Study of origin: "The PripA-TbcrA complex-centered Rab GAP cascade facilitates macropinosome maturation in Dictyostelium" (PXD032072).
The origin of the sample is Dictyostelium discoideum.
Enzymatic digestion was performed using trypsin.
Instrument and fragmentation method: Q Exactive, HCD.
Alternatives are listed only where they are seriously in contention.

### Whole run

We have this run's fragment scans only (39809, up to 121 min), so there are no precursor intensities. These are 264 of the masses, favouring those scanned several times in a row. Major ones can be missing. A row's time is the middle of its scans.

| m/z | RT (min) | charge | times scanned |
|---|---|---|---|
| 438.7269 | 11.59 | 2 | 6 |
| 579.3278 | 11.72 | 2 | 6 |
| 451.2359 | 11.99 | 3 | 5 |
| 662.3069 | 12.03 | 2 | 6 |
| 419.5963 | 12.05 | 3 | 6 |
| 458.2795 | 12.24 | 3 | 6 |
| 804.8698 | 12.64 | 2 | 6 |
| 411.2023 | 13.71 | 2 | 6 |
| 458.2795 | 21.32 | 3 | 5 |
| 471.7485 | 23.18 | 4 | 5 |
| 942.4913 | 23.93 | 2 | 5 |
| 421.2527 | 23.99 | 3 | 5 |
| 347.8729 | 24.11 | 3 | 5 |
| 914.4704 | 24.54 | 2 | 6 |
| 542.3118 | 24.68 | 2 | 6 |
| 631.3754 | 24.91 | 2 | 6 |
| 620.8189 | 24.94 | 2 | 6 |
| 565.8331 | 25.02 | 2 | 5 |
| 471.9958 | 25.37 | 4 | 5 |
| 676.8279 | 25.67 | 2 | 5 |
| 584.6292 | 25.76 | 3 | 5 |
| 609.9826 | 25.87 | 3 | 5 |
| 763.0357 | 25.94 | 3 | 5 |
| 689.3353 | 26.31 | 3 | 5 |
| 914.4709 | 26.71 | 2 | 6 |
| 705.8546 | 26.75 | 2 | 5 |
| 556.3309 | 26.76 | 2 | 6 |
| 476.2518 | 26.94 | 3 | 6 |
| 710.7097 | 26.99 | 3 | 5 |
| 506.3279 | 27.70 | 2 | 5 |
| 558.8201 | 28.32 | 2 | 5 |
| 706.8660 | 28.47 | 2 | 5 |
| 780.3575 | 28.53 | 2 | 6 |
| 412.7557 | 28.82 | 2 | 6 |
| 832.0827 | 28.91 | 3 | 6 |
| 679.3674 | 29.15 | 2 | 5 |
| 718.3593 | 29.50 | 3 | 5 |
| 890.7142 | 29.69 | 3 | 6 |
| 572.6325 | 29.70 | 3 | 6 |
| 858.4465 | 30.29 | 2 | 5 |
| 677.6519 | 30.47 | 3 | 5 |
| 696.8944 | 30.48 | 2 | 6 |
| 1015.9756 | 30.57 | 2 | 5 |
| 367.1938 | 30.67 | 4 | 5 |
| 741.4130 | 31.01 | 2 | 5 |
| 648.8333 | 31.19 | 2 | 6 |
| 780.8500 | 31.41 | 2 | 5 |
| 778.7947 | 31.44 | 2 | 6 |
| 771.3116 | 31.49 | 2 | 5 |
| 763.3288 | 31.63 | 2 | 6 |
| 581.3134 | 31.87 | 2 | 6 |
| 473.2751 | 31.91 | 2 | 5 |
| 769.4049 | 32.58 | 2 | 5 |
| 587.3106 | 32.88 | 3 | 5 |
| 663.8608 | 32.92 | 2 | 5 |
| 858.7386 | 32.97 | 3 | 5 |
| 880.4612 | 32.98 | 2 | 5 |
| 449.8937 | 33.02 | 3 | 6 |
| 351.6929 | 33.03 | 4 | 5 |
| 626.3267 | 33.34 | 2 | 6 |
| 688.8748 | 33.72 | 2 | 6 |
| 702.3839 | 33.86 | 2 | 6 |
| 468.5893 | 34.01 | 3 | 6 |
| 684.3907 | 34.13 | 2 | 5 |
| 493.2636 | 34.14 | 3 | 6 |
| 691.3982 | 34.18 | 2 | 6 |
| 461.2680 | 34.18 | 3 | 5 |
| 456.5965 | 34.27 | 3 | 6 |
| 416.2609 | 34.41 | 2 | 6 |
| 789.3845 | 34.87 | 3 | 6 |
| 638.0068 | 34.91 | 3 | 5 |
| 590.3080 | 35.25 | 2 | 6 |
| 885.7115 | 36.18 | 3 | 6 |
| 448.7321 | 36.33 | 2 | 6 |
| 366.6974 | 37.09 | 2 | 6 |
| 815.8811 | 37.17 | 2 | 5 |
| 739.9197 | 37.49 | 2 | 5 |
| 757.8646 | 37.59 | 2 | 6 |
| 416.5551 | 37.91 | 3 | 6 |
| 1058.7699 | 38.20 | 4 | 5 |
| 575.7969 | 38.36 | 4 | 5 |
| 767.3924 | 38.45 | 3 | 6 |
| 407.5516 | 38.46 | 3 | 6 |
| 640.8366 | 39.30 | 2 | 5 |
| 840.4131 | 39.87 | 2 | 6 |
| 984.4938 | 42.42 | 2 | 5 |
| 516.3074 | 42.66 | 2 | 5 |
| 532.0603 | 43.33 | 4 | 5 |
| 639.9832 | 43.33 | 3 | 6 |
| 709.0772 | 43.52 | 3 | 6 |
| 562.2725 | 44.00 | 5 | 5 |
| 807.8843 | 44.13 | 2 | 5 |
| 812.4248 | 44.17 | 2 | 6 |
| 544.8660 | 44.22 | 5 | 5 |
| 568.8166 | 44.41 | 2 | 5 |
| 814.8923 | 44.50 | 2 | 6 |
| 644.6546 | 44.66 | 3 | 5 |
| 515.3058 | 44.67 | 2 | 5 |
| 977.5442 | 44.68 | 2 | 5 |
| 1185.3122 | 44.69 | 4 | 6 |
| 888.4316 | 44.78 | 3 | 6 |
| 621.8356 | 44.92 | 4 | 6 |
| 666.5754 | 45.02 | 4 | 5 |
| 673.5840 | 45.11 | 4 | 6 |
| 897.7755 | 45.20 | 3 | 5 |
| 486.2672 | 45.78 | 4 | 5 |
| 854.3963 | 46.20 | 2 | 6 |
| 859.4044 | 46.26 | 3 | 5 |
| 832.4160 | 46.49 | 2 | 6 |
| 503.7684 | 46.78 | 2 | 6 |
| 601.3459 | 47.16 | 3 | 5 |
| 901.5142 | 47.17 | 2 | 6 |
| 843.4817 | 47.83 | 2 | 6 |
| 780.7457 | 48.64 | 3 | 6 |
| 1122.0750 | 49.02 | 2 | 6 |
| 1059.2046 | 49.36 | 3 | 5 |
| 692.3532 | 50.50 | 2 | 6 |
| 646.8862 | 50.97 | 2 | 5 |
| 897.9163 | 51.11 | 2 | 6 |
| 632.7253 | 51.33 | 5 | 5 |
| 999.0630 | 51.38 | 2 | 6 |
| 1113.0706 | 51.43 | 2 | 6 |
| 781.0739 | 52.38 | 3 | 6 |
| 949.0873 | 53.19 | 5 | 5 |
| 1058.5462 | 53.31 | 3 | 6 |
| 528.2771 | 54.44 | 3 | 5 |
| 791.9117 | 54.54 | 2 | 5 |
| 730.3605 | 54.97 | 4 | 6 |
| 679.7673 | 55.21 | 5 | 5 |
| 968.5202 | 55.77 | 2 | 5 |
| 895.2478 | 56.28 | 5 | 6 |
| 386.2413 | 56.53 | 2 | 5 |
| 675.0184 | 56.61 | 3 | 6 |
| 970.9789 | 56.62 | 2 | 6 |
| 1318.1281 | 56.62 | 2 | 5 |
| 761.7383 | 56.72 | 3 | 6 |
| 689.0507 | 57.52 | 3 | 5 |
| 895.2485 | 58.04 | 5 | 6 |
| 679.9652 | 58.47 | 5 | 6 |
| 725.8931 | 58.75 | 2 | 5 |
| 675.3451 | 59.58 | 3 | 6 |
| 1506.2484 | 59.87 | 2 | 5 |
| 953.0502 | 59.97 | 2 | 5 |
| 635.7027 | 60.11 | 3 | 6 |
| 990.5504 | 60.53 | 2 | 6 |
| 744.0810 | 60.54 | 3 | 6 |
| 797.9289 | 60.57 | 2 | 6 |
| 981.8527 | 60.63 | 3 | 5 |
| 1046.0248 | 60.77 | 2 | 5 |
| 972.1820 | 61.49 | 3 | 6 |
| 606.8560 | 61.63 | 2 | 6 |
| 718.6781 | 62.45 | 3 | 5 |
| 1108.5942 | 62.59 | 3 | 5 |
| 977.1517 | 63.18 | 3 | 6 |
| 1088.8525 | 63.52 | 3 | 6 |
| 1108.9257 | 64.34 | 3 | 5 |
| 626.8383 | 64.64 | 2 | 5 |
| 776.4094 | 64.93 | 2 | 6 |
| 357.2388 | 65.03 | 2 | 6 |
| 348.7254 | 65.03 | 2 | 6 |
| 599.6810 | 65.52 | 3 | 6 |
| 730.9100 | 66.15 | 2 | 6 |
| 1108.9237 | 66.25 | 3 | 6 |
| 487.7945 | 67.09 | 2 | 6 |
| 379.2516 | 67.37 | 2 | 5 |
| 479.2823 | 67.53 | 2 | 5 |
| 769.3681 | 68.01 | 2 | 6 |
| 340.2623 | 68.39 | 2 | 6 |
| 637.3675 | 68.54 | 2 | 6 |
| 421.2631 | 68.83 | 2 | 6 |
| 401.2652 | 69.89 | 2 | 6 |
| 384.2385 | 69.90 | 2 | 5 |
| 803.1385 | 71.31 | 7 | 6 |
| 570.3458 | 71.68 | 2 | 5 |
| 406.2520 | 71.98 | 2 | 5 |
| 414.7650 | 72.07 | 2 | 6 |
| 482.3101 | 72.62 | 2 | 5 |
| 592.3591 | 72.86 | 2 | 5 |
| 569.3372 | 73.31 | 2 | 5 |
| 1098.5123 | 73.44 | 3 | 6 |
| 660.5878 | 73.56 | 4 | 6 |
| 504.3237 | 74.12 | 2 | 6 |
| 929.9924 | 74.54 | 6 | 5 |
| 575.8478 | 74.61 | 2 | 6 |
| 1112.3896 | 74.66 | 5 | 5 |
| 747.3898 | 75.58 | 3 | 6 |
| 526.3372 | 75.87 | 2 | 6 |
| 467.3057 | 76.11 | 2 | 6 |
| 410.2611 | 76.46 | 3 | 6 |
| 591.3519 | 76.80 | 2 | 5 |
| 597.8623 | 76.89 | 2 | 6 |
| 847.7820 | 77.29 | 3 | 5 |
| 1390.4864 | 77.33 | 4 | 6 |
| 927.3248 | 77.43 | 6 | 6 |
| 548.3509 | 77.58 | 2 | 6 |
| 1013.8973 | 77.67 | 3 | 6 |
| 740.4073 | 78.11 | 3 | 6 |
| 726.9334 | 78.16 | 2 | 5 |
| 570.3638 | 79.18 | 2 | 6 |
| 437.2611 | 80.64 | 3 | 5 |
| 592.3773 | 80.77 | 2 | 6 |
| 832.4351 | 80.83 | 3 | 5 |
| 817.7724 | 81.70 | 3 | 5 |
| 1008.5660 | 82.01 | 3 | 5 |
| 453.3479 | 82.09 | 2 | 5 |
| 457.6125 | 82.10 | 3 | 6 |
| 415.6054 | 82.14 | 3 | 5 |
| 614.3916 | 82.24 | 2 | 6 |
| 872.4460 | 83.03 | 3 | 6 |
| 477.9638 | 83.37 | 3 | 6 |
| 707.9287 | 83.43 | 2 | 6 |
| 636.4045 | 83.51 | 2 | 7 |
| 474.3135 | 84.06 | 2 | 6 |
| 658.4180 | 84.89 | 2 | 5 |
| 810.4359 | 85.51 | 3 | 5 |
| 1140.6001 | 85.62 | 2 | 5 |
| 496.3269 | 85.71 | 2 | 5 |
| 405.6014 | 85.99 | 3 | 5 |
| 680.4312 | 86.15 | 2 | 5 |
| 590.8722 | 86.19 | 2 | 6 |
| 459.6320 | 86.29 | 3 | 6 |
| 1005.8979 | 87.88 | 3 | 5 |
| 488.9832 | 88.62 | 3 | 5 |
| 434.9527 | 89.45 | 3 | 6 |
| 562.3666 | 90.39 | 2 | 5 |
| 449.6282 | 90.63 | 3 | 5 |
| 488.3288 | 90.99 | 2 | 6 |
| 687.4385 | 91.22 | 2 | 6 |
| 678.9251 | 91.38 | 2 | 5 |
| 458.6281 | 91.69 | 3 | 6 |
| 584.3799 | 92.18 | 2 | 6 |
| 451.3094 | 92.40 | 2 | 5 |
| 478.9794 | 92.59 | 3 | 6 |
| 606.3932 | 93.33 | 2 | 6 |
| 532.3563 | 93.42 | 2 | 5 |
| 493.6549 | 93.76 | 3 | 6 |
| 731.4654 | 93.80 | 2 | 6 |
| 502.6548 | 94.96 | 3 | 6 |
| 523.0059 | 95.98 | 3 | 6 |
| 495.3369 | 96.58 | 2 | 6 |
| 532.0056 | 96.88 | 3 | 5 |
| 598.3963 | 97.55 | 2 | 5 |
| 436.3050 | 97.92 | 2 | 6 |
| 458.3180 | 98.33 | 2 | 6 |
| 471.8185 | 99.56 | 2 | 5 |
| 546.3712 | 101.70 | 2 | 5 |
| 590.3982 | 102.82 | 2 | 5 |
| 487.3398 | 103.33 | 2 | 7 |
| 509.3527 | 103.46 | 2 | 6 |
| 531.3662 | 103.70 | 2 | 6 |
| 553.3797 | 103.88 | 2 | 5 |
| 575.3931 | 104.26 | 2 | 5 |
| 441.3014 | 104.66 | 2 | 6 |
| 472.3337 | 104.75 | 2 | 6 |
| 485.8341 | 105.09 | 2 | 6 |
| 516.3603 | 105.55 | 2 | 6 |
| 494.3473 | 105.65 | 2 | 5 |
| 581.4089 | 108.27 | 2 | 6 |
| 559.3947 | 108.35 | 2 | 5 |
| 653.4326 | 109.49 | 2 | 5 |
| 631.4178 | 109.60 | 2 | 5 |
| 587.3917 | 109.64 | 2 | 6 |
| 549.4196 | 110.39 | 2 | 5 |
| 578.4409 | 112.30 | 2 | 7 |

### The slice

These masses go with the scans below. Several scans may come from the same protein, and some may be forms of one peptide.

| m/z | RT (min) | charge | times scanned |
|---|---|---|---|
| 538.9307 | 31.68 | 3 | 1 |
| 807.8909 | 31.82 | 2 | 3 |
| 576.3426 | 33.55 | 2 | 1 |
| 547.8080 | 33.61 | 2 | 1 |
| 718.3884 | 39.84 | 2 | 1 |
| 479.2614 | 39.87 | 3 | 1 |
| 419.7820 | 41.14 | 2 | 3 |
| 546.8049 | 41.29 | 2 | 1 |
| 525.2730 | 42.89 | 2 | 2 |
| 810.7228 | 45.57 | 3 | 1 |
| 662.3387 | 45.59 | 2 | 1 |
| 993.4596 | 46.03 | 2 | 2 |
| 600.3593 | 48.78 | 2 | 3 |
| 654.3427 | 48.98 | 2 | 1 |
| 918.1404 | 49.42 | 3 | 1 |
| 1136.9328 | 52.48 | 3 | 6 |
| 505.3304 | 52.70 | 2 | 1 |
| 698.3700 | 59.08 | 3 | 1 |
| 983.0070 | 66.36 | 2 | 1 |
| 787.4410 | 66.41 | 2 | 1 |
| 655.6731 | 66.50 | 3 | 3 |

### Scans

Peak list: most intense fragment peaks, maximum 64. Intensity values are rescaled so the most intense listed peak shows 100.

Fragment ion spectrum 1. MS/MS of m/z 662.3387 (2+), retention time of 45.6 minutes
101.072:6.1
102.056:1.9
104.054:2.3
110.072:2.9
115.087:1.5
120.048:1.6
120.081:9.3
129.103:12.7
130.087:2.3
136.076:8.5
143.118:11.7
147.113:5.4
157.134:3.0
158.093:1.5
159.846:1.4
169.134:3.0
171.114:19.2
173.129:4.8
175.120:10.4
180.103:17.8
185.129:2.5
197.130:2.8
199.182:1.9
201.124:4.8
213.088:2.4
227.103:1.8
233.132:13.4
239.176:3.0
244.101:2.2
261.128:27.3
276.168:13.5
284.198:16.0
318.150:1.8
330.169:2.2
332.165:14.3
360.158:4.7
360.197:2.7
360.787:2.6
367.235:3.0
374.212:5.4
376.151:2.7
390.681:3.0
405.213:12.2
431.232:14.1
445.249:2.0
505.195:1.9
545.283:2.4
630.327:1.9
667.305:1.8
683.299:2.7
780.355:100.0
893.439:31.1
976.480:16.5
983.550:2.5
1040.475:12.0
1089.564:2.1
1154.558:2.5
Peptide: VAIM[Oxidation]LPYDETR (99%)
Matched peaks:
- y6, 780.355
- y7, 893.439
- internal-IM[Oxidation], 261.128
- b2, 171.114
- y8-CH4SO, 976.480
- b3, 284.198
- internal-AIM[Oxidation], 332.165
- b4, 431.232
- y2, 276.168
- internal-IM[Oxidation]-CO, 233.132
- y3, 405.213
- y8, 1040.475
- a2, 143.118
- y1, 175.120
- imm. Y, 136.076
- internal-IM[Oxidation]L, 374.212
- b4-CH4SO, 367.235
- y6++, 390.681
- internal-AI-CO, 157.134
- internal-PYD, 376.151
- y5, 683.299
- internal-AI, 185.129
- imm. M, 104.054
- y9-CH4SO, 1089.564
- internal-AIM[Oxidation]L, 445.249
- imm. E, 102.056
- internal-PYDE, 505.195
- y1-NH3, 158.093

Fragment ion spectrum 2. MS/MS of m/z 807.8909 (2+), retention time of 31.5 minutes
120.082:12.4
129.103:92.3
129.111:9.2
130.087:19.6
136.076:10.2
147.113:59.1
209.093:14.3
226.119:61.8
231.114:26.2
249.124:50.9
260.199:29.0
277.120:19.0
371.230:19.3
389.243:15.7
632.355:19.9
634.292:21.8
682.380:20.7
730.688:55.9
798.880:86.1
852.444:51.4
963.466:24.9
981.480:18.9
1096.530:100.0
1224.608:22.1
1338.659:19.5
Peptide: EFNKDEGYSGVELK (99%)
Matched peaks:
- y10, 1096.530
- y1-H2O, 129.103
- p-H2O++, 798.880
- y1, 147.113
- y8, 852.444
- a2, 249.124
- y2, 260.199
- y9-H2O, 963.466
- y11, 1224.608
- b5, 634.292
- y6, 632.355
- y1-NH3, 130.087
- y12, 1338.659
- y3-H2O, 371.230
- b2, 277.120
- y9, 981.480
- y3, 389.243
- imm. F, 120.082
- imm. Y, 136.076

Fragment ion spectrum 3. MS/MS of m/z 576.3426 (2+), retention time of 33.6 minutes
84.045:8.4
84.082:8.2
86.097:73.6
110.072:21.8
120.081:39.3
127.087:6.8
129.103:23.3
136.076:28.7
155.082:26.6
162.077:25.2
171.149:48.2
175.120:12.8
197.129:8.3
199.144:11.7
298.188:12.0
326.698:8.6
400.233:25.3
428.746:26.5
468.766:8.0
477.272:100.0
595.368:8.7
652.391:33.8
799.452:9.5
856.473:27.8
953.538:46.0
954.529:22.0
Peptide: VVPGFGHAVLR (99%)
Matched peaks:
- y9++, 477.272
- imm. L/I, 86.097
- a2, 171.149
- y9, 953.538
- imm. F, 120.081
- y6, 652.391
- y8, 856.473
- internal-PG, 155.082
- y8++, 428.746
- y7++, 400.233
- imm. H, 110.072
- y1, 175.120
- y5++, 298.188
- b2, 199.144
- y7, 799.452
- y5, 595.368
- y6++, 326.698
- internal-VP, 197.129
- internal-PG-CO, 127.087

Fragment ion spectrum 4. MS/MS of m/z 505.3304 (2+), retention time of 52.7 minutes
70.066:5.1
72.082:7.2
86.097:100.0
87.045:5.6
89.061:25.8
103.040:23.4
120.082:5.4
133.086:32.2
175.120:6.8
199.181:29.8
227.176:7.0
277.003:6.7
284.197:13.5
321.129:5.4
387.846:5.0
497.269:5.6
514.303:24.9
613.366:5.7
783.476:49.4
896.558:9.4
Peptide: ILGLVPLER (99%)
Matched peaks:
- imm. L/I, 86.097
- y7, 783.476
- a2, 199.181
- y4, 514.303
- b3, 284.197
- y8, 896.558
- imm. V, 72.082
- b2, 227.176
- y1, 175.120
- y5, 613.366
- y4-NH3, 497.269
- imm. P, 70.066

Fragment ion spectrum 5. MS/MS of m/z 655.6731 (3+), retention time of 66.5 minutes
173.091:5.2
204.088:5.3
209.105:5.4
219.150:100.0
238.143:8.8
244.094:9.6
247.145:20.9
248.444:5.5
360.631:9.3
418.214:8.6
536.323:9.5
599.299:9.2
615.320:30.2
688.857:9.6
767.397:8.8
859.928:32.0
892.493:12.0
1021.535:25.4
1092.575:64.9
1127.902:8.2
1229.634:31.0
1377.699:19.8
Peptide: FVADGVFHAELNELFTR (90%)
Matched peaks:
- a2, 219.150
- y9, 1092.575
- y15++, 859.928
- y10, 1229.634
- y10++, 615.320
- y8, 1021.535
- b2, 247.145
- y7, 892.493
- y11++, 688.857
- internal-NE, 244.094
- y4, 536.323
- internal-HA, 209.105

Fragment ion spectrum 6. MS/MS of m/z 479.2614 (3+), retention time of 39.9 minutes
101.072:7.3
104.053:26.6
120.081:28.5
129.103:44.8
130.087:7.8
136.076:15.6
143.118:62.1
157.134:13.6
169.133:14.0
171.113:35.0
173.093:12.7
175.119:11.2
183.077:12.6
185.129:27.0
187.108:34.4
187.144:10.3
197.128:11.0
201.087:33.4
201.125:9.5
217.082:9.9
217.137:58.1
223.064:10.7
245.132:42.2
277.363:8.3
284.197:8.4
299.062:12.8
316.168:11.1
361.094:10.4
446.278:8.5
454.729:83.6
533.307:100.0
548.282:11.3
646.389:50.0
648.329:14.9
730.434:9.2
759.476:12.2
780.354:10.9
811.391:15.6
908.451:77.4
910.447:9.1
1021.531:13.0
Peptide: VAIMLPYDETRK (99%)
Matched peaks:
- y4, 533.307
- y7++, 454.729
- y7, 908.451
- a2, 143.118
- internal-IM-CO, 217.137
- y1-H2O, 129.103
- internal-IM, 245.132
- b2, 171.113
- internal-AI, 185.129
- imm. M, 104.053
- y6, 811.391
- imm. Y, 136.076
- y5, 648.329
- internal-AI-CO, 157.134
- y8, 1021.531
- internal-AIM, 316.168
- b3, 284.197
- y1-NH3, 130.087

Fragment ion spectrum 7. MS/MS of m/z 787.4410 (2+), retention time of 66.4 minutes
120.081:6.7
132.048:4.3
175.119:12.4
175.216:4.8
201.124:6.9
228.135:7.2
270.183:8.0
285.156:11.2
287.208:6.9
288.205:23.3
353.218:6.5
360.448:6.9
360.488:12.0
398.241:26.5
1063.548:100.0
Peptide: LGVQIPSEFLSDIR (90%)
Matched peaks:
- y9, 1063.548
- b4, 398.241
- y2, 288.205
- y1, 175.119
- internal-GVQ, 285.156
- b3, 270.183
- internal-VQ, 228.135
- internal-LS, 201.124
- imm. F, 120.081

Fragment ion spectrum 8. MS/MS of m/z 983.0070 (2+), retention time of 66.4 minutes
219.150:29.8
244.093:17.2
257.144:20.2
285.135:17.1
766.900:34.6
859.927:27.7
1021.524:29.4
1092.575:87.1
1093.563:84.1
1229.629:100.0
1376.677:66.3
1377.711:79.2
Same neutral mass as scan 5, at another charge and at about the same time. Recurring here: scan 5's y8, y9, y10 and y15++.
Peptide: FVADGVFHAELNELFTR (90%)
Matched peaks:
- y10, 1229.629
- y9, 1092.575
- y11, 1376.677
- y13++, 766.900
- a2, 219.150
- y8, 1021.524
- y15++, 859.927
- internal-NE, 244.093
- internal-FH, 285.135

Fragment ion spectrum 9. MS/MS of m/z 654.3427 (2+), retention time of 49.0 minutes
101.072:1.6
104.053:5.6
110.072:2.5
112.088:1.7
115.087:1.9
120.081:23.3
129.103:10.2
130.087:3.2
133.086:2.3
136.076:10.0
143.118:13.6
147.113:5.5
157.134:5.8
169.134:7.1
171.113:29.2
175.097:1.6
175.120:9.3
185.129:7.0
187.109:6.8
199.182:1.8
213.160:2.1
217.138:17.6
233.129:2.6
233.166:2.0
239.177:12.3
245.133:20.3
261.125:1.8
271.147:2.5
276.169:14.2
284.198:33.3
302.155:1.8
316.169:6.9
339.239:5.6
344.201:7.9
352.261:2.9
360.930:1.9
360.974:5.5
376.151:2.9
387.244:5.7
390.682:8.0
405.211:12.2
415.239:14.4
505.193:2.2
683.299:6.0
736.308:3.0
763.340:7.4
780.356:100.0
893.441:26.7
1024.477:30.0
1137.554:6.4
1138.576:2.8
Against scan 1, the neutral mass is about 15.99 Da lighter. The peaks in common include scan 1's b3, y1, y2, y3, y5, y6, y6++ and y7. Moved by the same mass: that scan's b4 to 415.239, y8 to 1024.477.
Peptide: VAIMLPYDETR (99%)
Matched peaks:
- y6, 780.356
- b3, 284.198
- y8, 1024.477
- b2, 171.113
- y7, 893.441
- internal-IM, 245.133
- internal-IM-CO, 217.138
- b4, 415.239
- y2, 276.169
- a2, 143.118
- y3, 405.211
- imm. Y, 136.076
- y1, 175.120
- y6++, 390.682
- internal-AI, 185.129
- internal-AIM, 316.169
- y5, 683.299
- internal-AI-CO, 157.134
- a4, 387.244
- imm. M, 104.053
- internal-PYD, 376.151
- internal-PY-CO, 233.129
- internal-PYDE, 505.193
- internal-PY, 261.125
- imm. R-NH3, 112.088

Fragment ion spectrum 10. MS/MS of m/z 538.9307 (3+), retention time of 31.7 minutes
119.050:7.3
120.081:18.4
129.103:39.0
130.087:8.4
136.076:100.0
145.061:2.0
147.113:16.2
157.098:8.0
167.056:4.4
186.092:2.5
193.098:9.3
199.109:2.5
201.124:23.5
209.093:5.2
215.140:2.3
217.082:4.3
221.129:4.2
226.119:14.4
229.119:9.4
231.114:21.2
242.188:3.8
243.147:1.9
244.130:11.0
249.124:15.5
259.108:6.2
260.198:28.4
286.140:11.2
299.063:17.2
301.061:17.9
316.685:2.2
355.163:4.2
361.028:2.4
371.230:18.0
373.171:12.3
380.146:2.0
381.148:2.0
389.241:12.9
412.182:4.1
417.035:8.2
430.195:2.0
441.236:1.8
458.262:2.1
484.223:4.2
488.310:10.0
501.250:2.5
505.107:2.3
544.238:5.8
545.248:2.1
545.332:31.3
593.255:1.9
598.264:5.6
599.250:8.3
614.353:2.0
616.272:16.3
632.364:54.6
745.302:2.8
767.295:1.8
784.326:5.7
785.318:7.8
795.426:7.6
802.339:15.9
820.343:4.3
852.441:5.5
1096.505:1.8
Same neutral mass as scan 2, at another charge and at about the same time. Shared peaks include that scan's y1, y2, y3, y6 and y8.
Peptide: EFNKDEGYSGVELK (99%)
Matched peaks:
- imm. Y, 136.076
- y6, 632.364
- y1-H2O, 129.103
- y5, 545.332
- y2, 260.198
- internal-VE-CO, 201.124
- imm. F, 120.081
- y3-H2O, 371.230
- b5-H2O, 616.272
- y1, 147.113
- b7-H2O, 802.339
- a2, 249.124
- y3, 389.241
- internal-KDE, 373.171
- internal-GVE, 286.140
- internal-KD, 244.130
- y4, 488.310
- internal-VE, 229.119
- y1-NH3, 130.087
- internal-GV, 157.098
- y7, 795.426
- b2-H2O, 259.108
- y8, 852.441
- b7, 820.343
- internal-KDE-H2O, 355.163
- y2-H2O, 242.188
- b4-H2O, 501.250
- y6++, 316.685
- y6-H2O, 614.353
- internal-SG, 145.061
- internal-KDEG, 430.195
- internal-NK, 243.147

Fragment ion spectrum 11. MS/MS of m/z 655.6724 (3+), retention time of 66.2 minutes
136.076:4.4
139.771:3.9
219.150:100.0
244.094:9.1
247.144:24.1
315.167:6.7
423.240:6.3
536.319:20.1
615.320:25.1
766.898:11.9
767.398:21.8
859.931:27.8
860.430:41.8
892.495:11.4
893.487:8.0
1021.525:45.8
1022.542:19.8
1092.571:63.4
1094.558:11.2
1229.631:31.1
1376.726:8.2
The same precursor as scan 5 and at about the same time. The peaks in common include scan 5's b2, y4, y7, y8, y9, y10, y10++ and y15++.
Peptide: FVADGVFHAELNELFTR (99%)
Matched peaks:
- a2, 219.150
- y9, 1092.571
- y8, 1021.525
- y15++ M+1, 860.430
- y10, 1229.631
- y15++, 859.931
- y10++, 615.320
- b2, 247.144
- y13++ M+1, 767.398
- y4, 536.319
- y13++, 766.898
- y7, 892.495
- internal-NE, 244.094
- y3, 423.240

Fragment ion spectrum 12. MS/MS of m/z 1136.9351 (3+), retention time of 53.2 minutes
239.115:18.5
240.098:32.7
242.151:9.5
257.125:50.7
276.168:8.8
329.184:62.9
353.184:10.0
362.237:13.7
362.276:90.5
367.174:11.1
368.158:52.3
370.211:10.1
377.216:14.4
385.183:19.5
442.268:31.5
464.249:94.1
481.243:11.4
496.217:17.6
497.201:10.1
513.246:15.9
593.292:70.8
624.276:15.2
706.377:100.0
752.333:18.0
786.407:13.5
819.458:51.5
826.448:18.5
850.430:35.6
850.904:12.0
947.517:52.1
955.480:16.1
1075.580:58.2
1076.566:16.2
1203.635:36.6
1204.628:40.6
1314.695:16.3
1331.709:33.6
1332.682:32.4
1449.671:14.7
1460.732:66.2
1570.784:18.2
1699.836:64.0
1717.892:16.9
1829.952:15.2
Peptide: no peptide assigned

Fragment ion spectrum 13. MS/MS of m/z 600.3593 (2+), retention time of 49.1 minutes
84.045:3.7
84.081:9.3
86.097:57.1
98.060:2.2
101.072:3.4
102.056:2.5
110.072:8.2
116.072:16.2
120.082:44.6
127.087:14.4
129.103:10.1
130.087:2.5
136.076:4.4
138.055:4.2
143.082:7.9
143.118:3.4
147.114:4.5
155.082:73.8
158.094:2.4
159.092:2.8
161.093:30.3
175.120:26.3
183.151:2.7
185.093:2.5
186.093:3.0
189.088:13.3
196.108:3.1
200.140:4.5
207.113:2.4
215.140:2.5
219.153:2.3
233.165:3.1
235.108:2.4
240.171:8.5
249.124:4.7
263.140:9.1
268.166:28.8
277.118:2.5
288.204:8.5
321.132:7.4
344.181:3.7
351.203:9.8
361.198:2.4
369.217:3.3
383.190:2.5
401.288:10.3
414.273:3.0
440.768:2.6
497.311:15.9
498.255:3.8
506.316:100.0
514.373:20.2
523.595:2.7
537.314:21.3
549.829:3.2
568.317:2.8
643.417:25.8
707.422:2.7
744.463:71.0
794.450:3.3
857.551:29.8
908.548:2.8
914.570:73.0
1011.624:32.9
Peptide: TSPGLTEIIIR (99%)
Matched peaks:
- y9++, 506.316
- internal-PG, 155.082
- y8, 914.570
- y6, 744.463
- imm. L/I, 86.097
- y9, 1011.624
- a2, 161.093
- y7, 857.551
- internal-PGL, 268.166
- y1, 175.120
- y5, 643.417
- y4, 514.373
- y9-H2O++, 497.311
- internal-PG-CO, 127.087
- b2, 189.088
- y3, 401.288
- y2, 288.204
- internal-PGLTE, 498.255
- internal-LTE, 344.181
- imm. E-H2O, 84.045
- internal-PGLT, 369.217
- y10++, 549.829
- imm. E, 102.056
- internal-LT, 215.140
- internal-SP, 185.093
- y1-NH3, 158.094

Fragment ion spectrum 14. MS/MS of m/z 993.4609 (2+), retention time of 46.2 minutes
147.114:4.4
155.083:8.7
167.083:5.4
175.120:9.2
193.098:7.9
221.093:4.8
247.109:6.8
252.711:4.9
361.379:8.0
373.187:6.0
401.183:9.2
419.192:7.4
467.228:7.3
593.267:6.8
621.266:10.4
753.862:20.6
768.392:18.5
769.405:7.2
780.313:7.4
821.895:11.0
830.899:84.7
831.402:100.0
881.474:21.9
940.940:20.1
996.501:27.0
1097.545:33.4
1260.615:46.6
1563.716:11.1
Peptide: none found

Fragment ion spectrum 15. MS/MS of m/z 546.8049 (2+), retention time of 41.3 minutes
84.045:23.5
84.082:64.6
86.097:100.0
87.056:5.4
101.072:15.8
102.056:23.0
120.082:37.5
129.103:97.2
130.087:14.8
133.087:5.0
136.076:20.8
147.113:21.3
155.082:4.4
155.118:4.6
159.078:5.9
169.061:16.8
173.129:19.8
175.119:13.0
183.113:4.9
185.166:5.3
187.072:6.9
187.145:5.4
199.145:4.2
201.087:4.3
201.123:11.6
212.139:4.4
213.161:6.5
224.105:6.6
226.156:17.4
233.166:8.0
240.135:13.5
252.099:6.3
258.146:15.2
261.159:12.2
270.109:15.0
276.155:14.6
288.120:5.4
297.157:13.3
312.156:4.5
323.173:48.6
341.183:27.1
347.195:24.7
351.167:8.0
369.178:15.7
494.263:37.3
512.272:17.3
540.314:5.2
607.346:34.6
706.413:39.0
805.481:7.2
Peptide: EGTVVLFAEK (99%)
Matched peaks:
- imm. L/I, 86.097
- y1-H2O, 129.103
- imm. K-NH3, 84.082
- y6, 706.413
- imm. F, 120.082
- y4, 494.263
- y5, 607.346
- y3, 347.195
- imm. E-H2O, 84.045
- a1, 102.056
- y1, 147.113
- internal-TV-CO, 173.129
- b2-H2O, 169.061
- b4-H2O, 369.178
- y2-H2O, 258.146
- b3-H2O, 270.109
- y1-NH3, 130.087
- y2, 276.155
- internal-LF, 261.159
- internal-TV, 201.123
- internal-LF-CO, 233.166
- y7, 805.481
- b2, 187.072
- internal-VL, 213.161
- a2, 159.078
- b3, 288.120
- internal-VL-CO, 185.166
- internal-TV-H2O, 183.113
- internal-AE, 201.087
- internal-VV, 199.145

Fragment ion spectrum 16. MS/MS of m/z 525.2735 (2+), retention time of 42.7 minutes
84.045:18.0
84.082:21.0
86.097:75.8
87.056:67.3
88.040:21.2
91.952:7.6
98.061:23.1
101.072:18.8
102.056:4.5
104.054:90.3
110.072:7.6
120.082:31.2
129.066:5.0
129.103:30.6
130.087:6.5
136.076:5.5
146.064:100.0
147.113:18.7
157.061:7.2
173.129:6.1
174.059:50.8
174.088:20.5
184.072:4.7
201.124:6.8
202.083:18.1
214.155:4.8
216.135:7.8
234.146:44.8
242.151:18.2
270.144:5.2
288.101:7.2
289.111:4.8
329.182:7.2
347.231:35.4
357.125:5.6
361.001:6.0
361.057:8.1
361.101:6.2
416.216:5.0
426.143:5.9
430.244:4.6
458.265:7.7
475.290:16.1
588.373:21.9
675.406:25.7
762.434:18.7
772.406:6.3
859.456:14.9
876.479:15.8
Peptide: [Acetyl]-MNSSLQISK (99%)
Matched peaks:
- a1, 146.064
- imm. M, 104.054
- imm. L/I, 86.097
- imm. N, 87.056
- b1, 174.059
- y2, 234.146
- y3, 347.231
- y1-H2O, 129.103
- y6, 675.406
- y5, 588.373
- imm. K-NH3, 84.082
- internal-NS-CO, 174.088
- imm. Q, 101.072
- y1, 147.113
- y7, 762.434
- internal-LQ, 242.151
- internal-NS, 202.083
- imm. Q-NH3, 84.045
- y4, 475.290
- y8, 876.479
- y8-NH3, 859.456
- y2-H2O, 216.135
- y4-NH3, 458.265
- internal-SLQ, 329.182
- b2, 288.101
- internal-SL, 201.124
- y1-NH3, 130.087
- internal-SL-CO, 173.129
- b3-H2O, 357.125
- internal-SSLQ, 416.216
- internal-LQ-CO, 214.155
- internal-NS-H2O, 184.072

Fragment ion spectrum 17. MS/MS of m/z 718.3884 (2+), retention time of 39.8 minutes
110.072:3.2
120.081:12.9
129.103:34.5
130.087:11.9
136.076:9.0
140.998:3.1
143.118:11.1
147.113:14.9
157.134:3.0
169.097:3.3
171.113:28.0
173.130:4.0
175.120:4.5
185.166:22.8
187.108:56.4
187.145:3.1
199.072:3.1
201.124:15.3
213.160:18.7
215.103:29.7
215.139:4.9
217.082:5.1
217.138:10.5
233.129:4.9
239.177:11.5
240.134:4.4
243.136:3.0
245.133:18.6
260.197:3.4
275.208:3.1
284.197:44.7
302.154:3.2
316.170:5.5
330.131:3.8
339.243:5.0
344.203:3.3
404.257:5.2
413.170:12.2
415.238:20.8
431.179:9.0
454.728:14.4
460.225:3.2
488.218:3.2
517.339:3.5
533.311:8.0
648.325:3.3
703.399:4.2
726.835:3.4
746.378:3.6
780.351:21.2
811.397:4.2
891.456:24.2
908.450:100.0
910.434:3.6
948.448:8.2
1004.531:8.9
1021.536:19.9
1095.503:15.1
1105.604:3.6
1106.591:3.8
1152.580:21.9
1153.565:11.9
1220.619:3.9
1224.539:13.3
Same neutral mass as scan 6, at another charge and at about the same time. Recurring here: scan 6's b2, b3, y4, y6, y7, y7++ and y8.
Peptide: VAIMLPYDETRK (99%)
Matched peaks:
- y7, 908.450
- b3, 284.197
- y1-H2O, 129.103
- b2, 171.113
- y9, 1152.580
- b4, 415.238
- y8, 1021.536
- internal-IM, 245.133
- y1, 147.113
- y7++, 454.728
- y1-NH3, 130.087
- a2, 143.118
- internal-IM-CO, 217.138
- imm. Y, 136.076
- y4, 533.311
- internal-AIM, 316.170
- y6, 811.397

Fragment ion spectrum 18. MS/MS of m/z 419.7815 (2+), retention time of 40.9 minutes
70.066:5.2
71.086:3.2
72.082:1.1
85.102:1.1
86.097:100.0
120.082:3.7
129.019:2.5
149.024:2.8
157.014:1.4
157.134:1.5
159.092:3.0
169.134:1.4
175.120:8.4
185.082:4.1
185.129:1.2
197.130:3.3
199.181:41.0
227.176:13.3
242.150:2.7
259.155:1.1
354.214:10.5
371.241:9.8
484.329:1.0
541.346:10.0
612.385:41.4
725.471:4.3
Peptide: LLAGLPVR (99%)
Matched peaks:
- imm. L/I, 86.097
- y6, 612.385
- a2, 199.181
- b2, 227.176
- y3-NH3, 354.214
- y5, 541.346
- y3, 371.241
- y1, 175.120
- imm. P, 70.066
- y7, 725.471
- internal-PV, 197.130
- internal-LAG, 242.150
- internal-LA-CO, 157.134
- internal-PV-CO, 169.134
- internal-LA, 185.129
- imm. V, 72.082
- y4, 484.329

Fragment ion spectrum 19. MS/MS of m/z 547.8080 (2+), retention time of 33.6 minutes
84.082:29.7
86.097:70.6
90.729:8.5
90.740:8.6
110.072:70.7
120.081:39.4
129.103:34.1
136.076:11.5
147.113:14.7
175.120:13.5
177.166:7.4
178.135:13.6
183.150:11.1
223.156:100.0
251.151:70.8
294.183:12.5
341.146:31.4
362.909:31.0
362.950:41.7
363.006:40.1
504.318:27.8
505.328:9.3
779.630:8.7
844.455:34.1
Peptide: HLPQDPLFK (98%)
Matched peaks:
- a2, 223.156
- b2, 251.151
- imm. H, 110.072
- imm. L/I, 86.097
- imm. F, 120.081
- y1-H2O, 129.103
- y7, 844.455
- internal-PQD, 341.146
- imm. K-NH3, 84.082
- y4, 504.318
- y1, 147.113
- y2, 294.183

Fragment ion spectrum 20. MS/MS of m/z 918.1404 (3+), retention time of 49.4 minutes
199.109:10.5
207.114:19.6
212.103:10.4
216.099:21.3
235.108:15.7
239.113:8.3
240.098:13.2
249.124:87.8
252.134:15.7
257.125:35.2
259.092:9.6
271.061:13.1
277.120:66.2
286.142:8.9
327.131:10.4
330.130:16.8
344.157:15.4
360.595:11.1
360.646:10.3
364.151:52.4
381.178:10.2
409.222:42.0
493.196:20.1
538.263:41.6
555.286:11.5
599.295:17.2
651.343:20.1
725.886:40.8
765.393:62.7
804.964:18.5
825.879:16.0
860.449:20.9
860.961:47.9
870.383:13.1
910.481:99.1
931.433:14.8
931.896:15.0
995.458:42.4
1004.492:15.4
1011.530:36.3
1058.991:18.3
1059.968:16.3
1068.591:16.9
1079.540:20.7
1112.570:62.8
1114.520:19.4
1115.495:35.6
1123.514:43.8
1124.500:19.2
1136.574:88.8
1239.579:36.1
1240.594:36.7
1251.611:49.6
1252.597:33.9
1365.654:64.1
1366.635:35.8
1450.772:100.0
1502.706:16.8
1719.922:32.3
Peptide: YAEEIAAGVEPTAPLQTTPTIHDTAR (90%)
Matched peaks:
- y13, 1450.772
- y8, 910.481
- y10, 1112.570
- b3, 364.151
- y13++, 725.886
- y9, 1011.530
- y16, 1719.922
- y16++, 860.449
- b4, 493.196
- a2, 207.114
- y5, 599.295
- internal-AEE, 330.130
- b2, 235.108
- internal-GVE, 286.142

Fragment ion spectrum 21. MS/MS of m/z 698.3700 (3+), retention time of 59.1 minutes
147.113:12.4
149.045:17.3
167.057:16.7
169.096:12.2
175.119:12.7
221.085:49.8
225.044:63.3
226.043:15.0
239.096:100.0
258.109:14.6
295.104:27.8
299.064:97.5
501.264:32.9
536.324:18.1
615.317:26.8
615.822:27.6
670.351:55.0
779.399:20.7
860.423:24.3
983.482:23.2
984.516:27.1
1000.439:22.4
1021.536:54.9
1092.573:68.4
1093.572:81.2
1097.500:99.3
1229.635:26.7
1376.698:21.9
Relative to scan 8, this peptide measures about 128.09 Da heavier. Recurring here: that scan's y8, y9, y10 and y11.
Peptide: KFVADGVFHAELNELFTR (90%)
Matched peaks:
- y9 M+1, 1093.572
- y9, 1092.573
- y8, 1021.536
- b9++, 501.264
- y10++ M+1, 615.822
- y10++, 615.317
- y10, 1229.635
- y11, 1376.698
- y6, 779.399
- y4, 536.324
- y1, 175.119

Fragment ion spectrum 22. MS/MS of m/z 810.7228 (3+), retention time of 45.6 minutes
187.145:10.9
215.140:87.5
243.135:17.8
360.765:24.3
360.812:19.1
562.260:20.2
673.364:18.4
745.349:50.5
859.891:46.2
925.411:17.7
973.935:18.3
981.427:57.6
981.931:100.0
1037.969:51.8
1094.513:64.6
Peptide: EIIINENDIEEGRDLDNESGR (90%)
Matched peaks:
- y17++ M+1, 981.931
- a2, 215.140
- y19++, 1094.513
- y17++, 981.427
- y18++, 1037.969
- y13++, 745.349
- y15++, 859.891
- y5, 562.260
- b2, 243.135

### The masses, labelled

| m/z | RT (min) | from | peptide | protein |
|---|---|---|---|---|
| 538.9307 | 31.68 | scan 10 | EFNKDEGYSGVELK | rps3 |
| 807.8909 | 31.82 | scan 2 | EFNKDEGYSGVELK | rps3 |
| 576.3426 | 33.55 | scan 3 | VVPGFGHAVLR | cs |
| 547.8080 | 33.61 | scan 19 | HLPQDPLFK | cs |
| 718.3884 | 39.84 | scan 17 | VAIMLPYDETRK | rps3 |
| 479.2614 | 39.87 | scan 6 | VAIMLPYDETRK | rps3 |
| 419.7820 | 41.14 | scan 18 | LLAGLPVR | rps3 |
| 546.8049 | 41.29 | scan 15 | EGTVVLFAEK | rps3 |
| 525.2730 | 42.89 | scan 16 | [Acetyl]-MNSSLQISK | rps3 |
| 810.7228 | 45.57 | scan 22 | EIIINENDIEEGRDLDNESGR | RNA ligase domain-containing protein (Q54EG7) |
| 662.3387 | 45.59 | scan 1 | VAIM[Oxidation]LPYDETR | rps3 |
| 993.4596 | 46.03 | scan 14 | no label | - |
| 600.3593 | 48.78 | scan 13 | TSPGLTEIIIR | rps3 |
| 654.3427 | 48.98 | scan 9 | VAIMLPYDETR | rps3 |
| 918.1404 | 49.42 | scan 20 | YAEEIAAGVEPTAPLQTTPTIHDTAR | argS1 |
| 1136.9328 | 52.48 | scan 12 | no label | - |
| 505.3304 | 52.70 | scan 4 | ILGLVPLER | argS1 |
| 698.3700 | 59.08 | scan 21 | KFVADGVFHAELNELFTR | rps3 |
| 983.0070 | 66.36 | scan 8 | FVADGVFHAELNELFTR | rps3 |
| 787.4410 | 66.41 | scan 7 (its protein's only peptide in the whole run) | LGVQIPSEFLSDIR | vamp7A (rests on one peptide) |
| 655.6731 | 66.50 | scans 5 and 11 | FVADGVFHAELNELFTR | rps3 |

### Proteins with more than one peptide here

- Scans 1, 2, 5, 6, 8, 9, 10, 11, 13, 15, 16, 17, 18 and 21: 9 peptides of Small ribosomal subunit protein uS3 (rps3, P90526). These scans cover residues 1-9, 12-54, 84-93, 112-119 and 189-200 of its 218 residues.
- Scans 3 and 19: 2 peptides of Citrate synthase, mitochondrial (cs, Q553V1). These scans cover residues 333-343 and 359-367 of its 460 residues.
- Scans 4 and 20: 2 peptides of Probable arginine--tRNA ligase, cytoplasmic (argS1, Q558Z0). These scans cover residues 211-236 and 580-588 of its 589 residues.